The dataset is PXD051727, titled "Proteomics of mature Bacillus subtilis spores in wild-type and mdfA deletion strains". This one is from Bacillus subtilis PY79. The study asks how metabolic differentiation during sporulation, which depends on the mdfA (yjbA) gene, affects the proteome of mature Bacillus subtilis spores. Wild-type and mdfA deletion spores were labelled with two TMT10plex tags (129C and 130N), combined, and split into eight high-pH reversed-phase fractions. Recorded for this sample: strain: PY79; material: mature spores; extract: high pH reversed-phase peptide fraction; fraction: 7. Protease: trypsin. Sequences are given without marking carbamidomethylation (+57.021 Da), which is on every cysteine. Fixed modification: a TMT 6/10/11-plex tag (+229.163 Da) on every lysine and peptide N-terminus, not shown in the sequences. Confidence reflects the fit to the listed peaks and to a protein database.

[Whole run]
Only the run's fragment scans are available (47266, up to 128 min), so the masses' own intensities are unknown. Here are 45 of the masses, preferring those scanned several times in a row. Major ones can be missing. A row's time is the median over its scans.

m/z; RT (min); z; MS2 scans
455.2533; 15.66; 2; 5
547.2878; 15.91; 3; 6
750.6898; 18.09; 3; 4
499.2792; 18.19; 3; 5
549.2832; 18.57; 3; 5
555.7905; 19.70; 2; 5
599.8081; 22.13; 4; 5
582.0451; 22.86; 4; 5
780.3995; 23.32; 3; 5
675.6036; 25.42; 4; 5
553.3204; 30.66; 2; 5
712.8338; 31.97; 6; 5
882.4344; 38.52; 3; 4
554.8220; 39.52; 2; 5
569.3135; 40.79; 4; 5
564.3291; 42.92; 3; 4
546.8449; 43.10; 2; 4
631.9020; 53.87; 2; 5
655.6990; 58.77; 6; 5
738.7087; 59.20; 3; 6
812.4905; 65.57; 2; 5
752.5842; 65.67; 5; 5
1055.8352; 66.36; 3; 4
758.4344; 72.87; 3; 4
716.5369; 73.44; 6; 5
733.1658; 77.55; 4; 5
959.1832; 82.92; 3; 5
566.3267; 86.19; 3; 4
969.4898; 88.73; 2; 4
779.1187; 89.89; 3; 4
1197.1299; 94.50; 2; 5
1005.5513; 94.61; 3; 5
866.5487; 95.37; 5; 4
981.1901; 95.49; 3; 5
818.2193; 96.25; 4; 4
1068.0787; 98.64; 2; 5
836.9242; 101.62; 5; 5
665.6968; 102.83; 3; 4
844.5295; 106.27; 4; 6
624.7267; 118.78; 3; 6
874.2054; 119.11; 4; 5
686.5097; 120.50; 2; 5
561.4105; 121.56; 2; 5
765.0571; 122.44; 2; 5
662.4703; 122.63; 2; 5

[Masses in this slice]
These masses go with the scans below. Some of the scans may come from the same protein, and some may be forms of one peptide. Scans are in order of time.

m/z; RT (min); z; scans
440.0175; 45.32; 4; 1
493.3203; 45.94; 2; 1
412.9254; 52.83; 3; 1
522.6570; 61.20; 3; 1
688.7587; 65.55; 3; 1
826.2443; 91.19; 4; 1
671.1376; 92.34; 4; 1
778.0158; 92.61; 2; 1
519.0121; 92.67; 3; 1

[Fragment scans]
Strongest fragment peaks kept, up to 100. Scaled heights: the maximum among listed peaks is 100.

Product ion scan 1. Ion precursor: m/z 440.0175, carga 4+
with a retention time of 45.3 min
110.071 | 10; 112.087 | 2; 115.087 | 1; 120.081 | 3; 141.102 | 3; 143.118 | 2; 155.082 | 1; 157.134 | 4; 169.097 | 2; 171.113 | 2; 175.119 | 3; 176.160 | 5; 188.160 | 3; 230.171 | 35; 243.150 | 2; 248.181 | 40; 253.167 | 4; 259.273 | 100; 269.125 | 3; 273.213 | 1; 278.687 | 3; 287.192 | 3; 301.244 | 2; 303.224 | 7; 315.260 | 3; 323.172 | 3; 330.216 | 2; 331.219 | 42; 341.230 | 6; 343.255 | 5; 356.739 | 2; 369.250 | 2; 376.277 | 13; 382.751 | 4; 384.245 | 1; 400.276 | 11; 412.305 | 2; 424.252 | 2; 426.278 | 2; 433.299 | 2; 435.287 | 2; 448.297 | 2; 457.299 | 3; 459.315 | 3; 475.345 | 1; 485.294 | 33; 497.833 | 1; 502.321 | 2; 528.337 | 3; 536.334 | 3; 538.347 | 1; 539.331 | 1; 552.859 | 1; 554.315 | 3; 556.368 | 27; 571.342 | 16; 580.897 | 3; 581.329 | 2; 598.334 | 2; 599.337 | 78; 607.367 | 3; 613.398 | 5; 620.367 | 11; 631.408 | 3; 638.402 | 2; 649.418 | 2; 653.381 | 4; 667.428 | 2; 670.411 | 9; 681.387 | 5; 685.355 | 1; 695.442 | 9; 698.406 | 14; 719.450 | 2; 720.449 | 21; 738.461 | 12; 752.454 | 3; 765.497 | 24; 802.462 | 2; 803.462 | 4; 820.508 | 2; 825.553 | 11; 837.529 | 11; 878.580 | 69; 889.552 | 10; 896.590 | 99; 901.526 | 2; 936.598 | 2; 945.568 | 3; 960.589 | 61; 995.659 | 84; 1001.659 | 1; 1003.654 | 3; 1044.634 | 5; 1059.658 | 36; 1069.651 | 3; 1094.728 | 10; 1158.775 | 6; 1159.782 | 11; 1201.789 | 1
Fragment ions: 112.09 (Imm-R-NH3) | 230.17 (intact tag) | 269.13 (int. PGN) | 303.22 (a1) | 331.22 (b1) | 341.23 (int. ALR) | 376.28 (y1) | 400.28 (a2) | 457.30 (a3) | 459.32 (y2-CH4SO) | 485.29 (b3) | 556.37 (y3-CH4SO) | 571.34 (a4) | 581.33 (b4-H2O) | 599.34 (b4) | 620.37 (y3) | 670.41 (a5) | 698.41 (b5) | 825.55 (y5-CH4SO) | 889.55 (y5) | 896.59 (y6-CH4SO) | 960.59 (y6) | 995.66 (y7-CH4SO) | 1059.66 (y7) | 1094.73 (y8-CH4SO)
Possible peptides:
1. TPGNVVALRPM[Oxidation]K (high)

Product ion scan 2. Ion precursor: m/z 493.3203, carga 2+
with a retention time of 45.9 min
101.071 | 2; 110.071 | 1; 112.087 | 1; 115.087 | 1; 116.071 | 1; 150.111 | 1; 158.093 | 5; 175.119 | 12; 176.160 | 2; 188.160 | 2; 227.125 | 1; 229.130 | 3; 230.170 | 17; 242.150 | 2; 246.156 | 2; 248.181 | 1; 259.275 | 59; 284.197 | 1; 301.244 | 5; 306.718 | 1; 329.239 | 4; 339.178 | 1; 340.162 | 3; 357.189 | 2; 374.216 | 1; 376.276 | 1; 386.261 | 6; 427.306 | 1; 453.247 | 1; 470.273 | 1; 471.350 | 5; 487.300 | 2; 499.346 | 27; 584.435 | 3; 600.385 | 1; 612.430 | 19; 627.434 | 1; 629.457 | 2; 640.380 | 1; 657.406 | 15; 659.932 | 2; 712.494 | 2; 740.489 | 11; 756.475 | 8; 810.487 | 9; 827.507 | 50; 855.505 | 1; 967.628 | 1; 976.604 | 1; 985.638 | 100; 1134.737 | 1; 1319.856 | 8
Fragment ions: 101.07 (Imm-Q) | 112.09 (Imm-R-NH3) | 158.09 (y1-NH3) | 175.12 (y1) | 229.13 (y2-NH3) | 230.17 (intact tag) | 246.16 (y2) | 284.20 (int. GLL) | 301.24 (a1) | 329.24 (b1) | 357.19 (y3-NH3) | 374.22 (y3) | 386.26 (b2) | 470.27 (y4-NH3) | 471.35 (a3) | 487.30 (y4) | 499.35 (b3) | 584.44 (a4) | 600.39 (y5) | 612.43 (b4) | 640.38 (y6-NH3) | 657.41 (y6) | 712.49 (a5) | 740.49 (b5) | 985.64 (precursor)
Possible peptides:
1. VGLLQAR (high)

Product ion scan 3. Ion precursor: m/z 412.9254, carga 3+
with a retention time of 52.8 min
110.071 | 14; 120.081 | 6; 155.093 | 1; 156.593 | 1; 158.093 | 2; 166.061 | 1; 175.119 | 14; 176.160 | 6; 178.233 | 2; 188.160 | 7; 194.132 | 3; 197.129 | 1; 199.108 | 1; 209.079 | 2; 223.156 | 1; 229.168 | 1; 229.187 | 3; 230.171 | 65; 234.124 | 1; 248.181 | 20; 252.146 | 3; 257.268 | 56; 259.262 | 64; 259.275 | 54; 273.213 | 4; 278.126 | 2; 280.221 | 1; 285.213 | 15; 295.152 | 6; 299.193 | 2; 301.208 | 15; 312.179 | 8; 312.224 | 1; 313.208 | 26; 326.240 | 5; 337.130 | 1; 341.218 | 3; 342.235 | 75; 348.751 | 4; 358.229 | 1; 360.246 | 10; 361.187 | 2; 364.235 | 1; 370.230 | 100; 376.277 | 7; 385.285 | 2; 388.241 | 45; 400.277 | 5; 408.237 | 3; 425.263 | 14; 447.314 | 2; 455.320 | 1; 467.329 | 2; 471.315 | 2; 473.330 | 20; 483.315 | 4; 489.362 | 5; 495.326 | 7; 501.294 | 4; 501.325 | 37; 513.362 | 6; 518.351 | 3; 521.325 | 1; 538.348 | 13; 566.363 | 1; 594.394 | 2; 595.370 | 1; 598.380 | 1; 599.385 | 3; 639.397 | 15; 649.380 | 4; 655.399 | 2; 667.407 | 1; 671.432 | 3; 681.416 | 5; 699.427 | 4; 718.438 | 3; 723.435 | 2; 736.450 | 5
Fragment ions: 110.07 (Imm-H) | 156.59 (y2++) | 158.09 (y1-NH3) | 175.12 (y1) | 199.11 (int. PT) | 230.17 (intact tag) | 273.21 (a1) | 295.15 (y2-NH3) | 301.21 (b1) | 312.18 (y2) | 360.25 (a2) | 364.24 (int. LLH) | 370.23 (b2-H2O) | 388.24 (b2) | 408.24 (y3-NH3) | 425.26 (y3) | 473.33 (a3) | 483.32 (b3-H2O) | 501.33 (b3) | 521.33 (y4-NH3) | 538.35 (y4) | 598.38 (b4) | 639.40 (y5) | 671.43 (a5) | 681.42 (b5-H2O) | 699.43 (b5) | 718.44 (y6-H2O) | 736.45 (y6)
Possible peptides:
1. ASLPTLLHR (high)

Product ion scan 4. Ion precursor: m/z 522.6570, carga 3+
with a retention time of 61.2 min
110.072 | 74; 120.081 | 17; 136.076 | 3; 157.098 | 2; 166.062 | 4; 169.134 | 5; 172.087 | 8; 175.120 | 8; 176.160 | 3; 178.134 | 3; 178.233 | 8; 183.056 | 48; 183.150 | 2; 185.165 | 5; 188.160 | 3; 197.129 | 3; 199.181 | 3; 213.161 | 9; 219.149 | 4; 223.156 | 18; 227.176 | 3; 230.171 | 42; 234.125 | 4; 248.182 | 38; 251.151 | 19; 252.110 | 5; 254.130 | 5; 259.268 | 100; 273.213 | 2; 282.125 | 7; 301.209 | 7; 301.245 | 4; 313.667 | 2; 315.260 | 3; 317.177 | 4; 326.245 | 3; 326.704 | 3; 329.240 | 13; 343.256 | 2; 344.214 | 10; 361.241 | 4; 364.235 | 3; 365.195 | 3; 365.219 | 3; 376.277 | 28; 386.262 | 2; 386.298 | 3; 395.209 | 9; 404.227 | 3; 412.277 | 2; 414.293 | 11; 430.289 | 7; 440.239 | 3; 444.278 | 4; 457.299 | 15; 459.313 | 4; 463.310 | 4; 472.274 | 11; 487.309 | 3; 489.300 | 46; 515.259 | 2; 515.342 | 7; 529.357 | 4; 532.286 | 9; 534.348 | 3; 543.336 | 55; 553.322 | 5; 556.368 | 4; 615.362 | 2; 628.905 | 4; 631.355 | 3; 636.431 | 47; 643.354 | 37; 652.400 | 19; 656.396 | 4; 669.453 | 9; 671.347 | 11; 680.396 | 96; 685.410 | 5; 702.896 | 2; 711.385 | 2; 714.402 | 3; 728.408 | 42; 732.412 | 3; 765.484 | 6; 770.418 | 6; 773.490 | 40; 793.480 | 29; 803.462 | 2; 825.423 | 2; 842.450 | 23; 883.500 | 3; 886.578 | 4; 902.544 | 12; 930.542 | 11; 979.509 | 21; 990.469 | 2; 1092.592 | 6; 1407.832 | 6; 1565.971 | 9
Fragment ions: 110.07 (Imm-H) | 120.08 (Imm-F) | 230.17 (intact tag) | 273.21 (a1) | 301.21 (b1) | 364.24 (int. IHL) | 376.28 (y1) | 386.30 (a2) | 414.29 (b2) | 515.34 (a3) | 543.34 (b3) | 636.43 (y3) | 652.40 (a4) | 680.40 (b4) | 765.48 (a5) | 773.49 (y4) | 793.48 (b5) | 886.58 (y5) | 902.54 (a6) | 930.54 (b6) | 1565.97 (precursor)
Possible peptides:
1. ALEHIHLFK (high)

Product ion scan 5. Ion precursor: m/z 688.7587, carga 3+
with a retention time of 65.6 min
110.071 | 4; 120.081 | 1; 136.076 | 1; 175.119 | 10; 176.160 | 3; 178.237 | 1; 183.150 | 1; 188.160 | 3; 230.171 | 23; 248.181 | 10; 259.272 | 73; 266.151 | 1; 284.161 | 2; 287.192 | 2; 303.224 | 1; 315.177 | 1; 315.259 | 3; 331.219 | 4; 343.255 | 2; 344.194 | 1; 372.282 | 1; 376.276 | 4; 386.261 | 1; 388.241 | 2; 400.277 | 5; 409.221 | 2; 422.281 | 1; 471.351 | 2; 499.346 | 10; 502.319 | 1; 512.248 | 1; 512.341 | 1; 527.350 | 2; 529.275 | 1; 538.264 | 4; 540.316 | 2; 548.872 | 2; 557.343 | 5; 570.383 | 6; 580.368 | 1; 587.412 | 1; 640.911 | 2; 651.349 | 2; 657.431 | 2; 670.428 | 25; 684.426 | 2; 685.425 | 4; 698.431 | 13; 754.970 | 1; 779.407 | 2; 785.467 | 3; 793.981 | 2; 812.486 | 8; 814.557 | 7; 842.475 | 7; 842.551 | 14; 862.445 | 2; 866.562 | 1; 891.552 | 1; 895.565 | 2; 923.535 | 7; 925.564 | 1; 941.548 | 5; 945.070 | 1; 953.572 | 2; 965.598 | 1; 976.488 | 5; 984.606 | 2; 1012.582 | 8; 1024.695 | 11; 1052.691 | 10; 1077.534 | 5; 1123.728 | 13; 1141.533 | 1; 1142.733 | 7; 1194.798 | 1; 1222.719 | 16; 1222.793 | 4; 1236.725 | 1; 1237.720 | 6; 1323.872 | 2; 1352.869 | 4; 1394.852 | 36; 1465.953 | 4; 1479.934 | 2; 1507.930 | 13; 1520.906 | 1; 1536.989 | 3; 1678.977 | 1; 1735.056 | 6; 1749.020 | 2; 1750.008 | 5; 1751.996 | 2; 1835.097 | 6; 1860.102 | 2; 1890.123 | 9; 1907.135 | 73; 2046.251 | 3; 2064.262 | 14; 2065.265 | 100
Fragment ions: 175.12 (y1) | 230.17 (intact tag) | 266.15 (int. PVS-H2O) | 284.16 (int. PVS) | 303.22 (a1) | 331.22 (b1) | 344.19 (y3-NH3) | 388.24 (b2) | 512.34 (int. GPK) | 540.32 (y5-NH3) | 557.34 (y5) | 670.43 (y6) | 814.56 (a4) | 842.48 (y8) | 842.55 (b4) | 923.54 (y9-H2O) | 941.55 (y9) | 1012.58 (y10) | 1024.70 (a6) | 1052.69 (b6) | 1123.73 (b7) | 1194.80 (a8) | 1222.72 (y12) | 1222.79 (b8) | 1394.85 (b10) | 1479.93 (a11) | 1507.93 (b11) | 2064.26 (precursor)
Possible peptides:
1. TGPKPIAVGDLPVSVR (high)
Probable co-eluting peptide: IQNSIKPLLAPQER/3 at m/z 689.09, with 529.28 (y4) | 1142.73 (b6) | 1352.87 (b8) | 1465.95 (b9) | 1536.99 (b10)

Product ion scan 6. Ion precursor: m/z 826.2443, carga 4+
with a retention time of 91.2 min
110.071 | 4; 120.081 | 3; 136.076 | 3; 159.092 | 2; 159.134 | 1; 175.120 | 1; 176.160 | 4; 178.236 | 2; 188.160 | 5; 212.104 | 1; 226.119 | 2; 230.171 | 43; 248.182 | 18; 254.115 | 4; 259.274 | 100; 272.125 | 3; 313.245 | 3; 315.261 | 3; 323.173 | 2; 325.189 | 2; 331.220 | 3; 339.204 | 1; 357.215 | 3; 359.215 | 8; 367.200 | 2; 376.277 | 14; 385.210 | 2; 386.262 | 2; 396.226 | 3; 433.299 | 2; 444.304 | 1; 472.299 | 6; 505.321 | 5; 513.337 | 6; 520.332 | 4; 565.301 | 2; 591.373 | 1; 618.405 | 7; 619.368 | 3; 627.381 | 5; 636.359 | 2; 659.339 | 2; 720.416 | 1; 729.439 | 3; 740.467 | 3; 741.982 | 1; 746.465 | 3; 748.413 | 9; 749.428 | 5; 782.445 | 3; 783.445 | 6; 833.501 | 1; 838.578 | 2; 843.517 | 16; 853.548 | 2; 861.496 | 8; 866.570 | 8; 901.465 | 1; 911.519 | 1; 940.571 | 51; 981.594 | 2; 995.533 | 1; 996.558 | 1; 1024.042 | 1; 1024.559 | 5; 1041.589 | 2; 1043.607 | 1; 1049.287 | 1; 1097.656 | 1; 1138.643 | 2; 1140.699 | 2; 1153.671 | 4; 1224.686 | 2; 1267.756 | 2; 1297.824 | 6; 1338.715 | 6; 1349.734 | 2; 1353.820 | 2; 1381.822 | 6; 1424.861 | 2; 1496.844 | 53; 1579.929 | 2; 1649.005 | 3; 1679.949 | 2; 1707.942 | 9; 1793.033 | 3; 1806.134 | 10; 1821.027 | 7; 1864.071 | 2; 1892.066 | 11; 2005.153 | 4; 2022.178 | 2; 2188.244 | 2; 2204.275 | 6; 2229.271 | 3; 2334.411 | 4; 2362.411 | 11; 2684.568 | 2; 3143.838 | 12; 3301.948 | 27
Fragment ions: 120.08 (Imm-F) | 136.08 (Imm-Y) | 212.10 (int. PN) | 226.12 (int. PQ) | 230.17 (intact tag) | 323.17 (int. PPQ) | 325.19 (int. PNL) | 331.22 (a1) | 339.20 (int. PQL) | 359.22 (b1) | 376.28 (y1) | 396.23 (int. PNLA) | 444.30 (a2) | 472.30 (b2) | 505.32 (y2) | 565.30 (int. PPQLE) | 591.37 (a3) | 618.41 (y3) | 619.37 (b3) | 636.36 (int. YKD) | 720.42 (a4) | 729.44 (y4-NH3) | 746.47 (y4) | 748.41 (b4) | 833.50 (a5) | 843.52 (y5) | 861.50 (b5) | 866.57 (int. PNLAIK) | 940.57 (y6) | 996.56 (a6) | 1024.56 (b6) | 1297.82 (y7) | 1353.82 (a7) | 1381.82 (b7) | 1496.84 (b8) | 1679.95 (a10) | 1707.94 (b10) | 1793.03 (a11) | 1806.13 (y12) | 1821.03 (b11) | 1864.07 (a12) | 1892.07 (b12) | 2005.15 (b13) | 2334.41 (a14) | 2362.41 (b14) | 2684.57 (b17)
Possible peptides:
1. ELFELYKDPNLAIKPPQLEK (high)

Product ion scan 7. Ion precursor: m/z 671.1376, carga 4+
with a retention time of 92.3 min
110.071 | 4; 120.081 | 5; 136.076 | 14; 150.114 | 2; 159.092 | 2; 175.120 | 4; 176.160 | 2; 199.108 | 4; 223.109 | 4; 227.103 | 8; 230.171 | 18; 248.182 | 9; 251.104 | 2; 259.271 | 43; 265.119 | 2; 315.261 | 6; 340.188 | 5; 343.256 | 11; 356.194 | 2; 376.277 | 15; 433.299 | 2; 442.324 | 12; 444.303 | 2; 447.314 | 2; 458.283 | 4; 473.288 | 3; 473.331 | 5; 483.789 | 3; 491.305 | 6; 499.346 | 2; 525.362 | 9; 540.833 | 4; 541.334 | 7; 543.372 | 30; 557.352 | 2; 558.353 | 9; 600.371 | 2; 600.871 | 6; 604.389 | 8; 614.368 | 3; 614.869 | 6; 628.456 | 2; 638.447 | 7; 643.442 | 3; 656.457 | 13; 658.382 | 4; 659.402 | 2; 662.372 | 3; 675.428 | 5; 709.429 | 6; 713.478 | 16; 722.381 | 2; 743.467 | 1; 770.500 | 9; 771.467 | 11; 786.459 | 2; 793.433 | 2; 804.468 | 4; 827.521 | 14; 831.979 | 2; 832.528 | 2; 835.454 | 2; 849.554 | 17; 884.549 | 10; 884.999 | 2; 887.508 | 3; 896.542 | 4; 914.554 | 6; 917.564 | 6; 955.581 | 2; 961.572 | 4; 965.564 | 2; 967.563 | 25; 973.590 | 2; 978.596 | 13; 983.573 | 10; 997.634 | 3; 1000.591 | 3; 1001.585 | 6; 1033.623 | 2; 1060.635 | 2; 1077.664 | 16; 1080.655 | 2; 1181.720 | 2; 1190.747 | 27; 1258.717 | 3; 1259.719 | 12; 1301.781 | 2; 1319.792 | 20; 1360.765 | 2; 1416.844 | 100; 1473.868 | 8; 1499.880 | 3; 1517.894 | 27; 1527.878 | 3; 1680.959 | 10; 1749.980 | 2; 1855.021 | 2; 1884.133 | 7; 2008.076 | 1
Fragment ions: 120.08 (Imm-F) | 136.08 (Imm-Y) | 175.12 (y1) | 199.11 (int. TP) | 223.11 (int. SY-CO) | 227.10 (int. PE) | 230.17 (intact tag) | 251.10 (int. SY) | 265.12 (int. YT) | 315.26 (a1) | 340.19 (int. PEL) | 343.26 (b1) | 442.32 (b2) | 525.36 (b3-H2O) | 543.37 (b3) | 638.45 (b4-H2O) | 656.46 (b4) | 713.48 (b5) | 770.50 (b6) | 827.52 (b7) | 831.98 (y12-H2O++) | 832.53 (y5-NH3) | 849.55 (y5) | 896.54 (b8-H2O) | 914.55 (b8) | 961.57 (y6-NH3) | 973.59 (a9) | 978.60 (y6) | 983.57 (b9-H2O) | 1001.59 (b9) | 1060.64 (y7-NH3) | 1077.66 (y7) | 1190.75 (y8) | 1301.78 (y9-H2O) | 1319.79 (y9) | 1416.84 (y10) | 1499.88 (y11-H2O) | 1517.89 (y11) | 1680.96 (y12) | 1749.98 (y13-H2O) | 1855.02 (y14) | 2008.08 (y17-H2O)
Possible peptides:
1. IVTIGGGSSYTPELVEGFIKR (high)

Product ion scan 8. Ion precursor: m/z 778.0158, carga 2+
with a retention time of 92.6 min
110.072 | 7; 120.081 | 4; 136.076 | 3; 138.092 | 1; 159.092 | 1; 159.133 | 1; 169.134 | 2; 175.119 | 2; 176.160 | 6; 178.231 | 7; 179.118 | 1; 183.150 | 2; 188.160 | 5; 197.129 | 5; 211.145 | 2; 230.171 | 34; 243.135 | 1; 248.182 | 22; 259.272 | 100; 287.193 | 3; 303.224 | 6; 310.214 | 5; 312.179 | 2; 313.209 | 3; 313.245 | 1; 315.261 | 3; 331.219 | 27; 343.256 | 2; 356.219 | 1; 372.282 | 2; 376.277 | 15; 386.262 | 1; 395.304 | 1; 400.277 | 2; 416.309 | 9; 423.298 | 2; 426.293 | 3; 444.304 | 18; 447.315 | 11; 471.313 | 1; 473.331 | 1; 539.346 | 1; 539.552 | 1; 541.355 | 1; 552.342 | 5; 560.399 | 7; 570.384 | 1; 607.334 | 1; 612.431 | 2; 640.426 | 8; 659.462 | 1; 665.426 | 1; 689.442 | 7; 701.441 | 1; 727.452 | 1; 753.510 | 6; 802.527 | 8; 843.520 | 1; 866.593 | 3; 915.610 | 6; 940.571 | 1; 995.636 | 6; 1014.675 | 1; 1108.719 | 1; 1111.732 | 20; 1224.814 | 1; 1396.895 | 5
Fragment ions: 230.17 (intact tag) | 303.22 (a1) | 310.21 (int. IPV) | 331.22 (b1) | 356.22 (int. ILE) | 376.28 (y1) | 416.31 (a2) | 423.30 (int. IPVI) | 426.29 (b2-H2O) | 444.30 (b2) | 447.32 (y2) | 541.36 (b3) | 552.34 (int. PVILE) | 560.40 (y3) | 612.43 (a4) | 640.43 (b4) | 665.43 (int. PVILEI) | 689.44 (y4) | 753.51 (b5) | 802.53 (y5) | 866.59 (b6) | 915.61 (y6) | 995.64 (b7) | 1014.68 (y7) | 1108.72 (b8) | 1111.73 (y8) | 1224.81 (y9)
Possible peptides:
1. TIPVILEIAK (high)

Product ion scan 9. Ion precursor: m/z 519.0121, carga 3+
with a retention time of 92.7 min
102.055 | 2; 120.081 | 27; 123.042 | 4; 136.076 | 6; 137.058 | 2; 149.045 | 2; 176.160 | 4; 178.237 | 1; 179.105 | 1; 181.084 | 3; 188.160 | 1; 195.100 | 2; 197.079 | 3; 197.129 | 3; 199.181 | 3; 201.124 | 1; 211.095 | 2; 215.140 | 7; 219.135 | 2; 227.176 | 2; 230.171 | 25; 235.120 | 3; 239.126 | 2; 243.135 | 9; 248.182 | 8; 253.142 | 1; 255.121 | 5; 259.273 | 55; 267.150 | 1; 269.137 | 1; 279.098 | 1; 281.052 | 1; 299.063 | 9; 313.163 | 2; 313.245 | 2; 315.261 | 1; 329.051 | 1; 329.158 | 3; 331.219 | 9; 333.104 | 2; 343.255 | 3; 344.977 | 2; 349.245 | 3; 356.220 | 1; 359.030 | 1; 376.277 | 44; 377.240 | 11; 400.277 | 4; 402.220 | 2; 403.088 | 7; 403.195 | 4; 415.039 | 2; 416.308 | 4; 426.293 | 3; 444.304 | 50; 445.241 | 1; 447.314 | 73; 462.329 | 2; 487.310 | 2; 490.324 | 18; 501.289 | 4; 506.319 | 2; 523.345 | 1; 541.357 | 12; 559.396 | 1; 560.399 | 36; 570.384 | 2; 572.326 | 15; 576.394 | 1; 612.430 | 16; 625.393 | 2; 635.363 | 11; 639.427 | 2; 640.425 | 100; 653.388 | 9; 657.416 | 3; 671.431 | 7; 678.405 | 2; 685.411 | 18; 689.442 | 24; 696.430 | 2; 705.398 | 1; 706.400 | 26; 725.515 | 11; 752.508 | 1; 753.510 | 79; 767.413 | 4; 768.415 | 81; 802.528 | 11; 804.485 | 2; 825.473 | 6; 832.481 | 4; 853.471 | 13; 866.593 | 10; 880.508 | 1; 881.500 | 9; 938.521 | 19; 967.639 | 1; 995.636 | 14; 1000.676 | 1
Same neutral mass as scan 8, at another charge and at about the same time. The peaks in common include that scan's b5, b6, b7, y1, y2, y3, y4 and y5.
Fragment ions: 102.06 (Imm-E) | 197.13 (int. PV) | 199.18 (int. IL-CO) | 215.14 (int. LE-CO) | 227.18 (int. IL) | 230.17 (intact tag) | 243.14 (int. LE) | 331.22 (b1) | 356.22 (int. ILE) | 376.28 (y1) | 416.31 (a2) | 426.29 (b2-H2O) | 444.30 (b2) | 447.31 (y2) | 523.35 (b3-H2O) | 541.36 (b3) | 560.40 (y3) | 612.43 (a4) | 640.43 (b4) | 671.43 (y4-H2O) | 689.44 (y4) | 725.52 (a5) | 753.51 (b5) | 802.53 (y5) | 866.59 (b6) | 967.64 (a7) | 995.64 (b7)
Possible peptides:
1. TIPVILEIAK (high)

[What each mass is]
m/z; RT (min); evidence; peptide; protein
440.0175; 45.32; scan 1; TPGNVVALRPM[Oxidation]K; mreB
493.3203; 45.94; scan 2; VGLLQAR; licH
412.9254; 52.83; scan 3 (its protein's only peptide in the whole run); ASLPTLLHR; dgk (rests on one peptide)
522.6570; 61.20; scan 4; ALEHIHLFK; mreB
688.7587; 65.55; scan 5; TGPKPIAVGDLPVSVR; licH
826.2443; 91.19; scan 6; ELFELYKDPNLAIKPPQLEK; licH
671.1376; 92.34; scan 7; IVTIGGGSSYTPELVEGFIKR; licH
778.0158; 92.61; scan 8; TIPVILEIAK; licH
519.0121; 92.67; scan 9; TIPVILEIAK; licH

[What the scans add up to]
- Scans 1 and 4: 2 peptides of Cell shape-determining protein MreB (mreB, Q01465). These scans cover residues 58-69 and 325-333 of its 337 residues.
- Scans 2, 5, 6, 7, 8 and 9: 5 peptides of Probable 6-phospho-beta-glucosidase (licH, P46320). These scans cover residues 7-27, 90-96, 125-134, 290-309 and 362-377 of its 442 residues.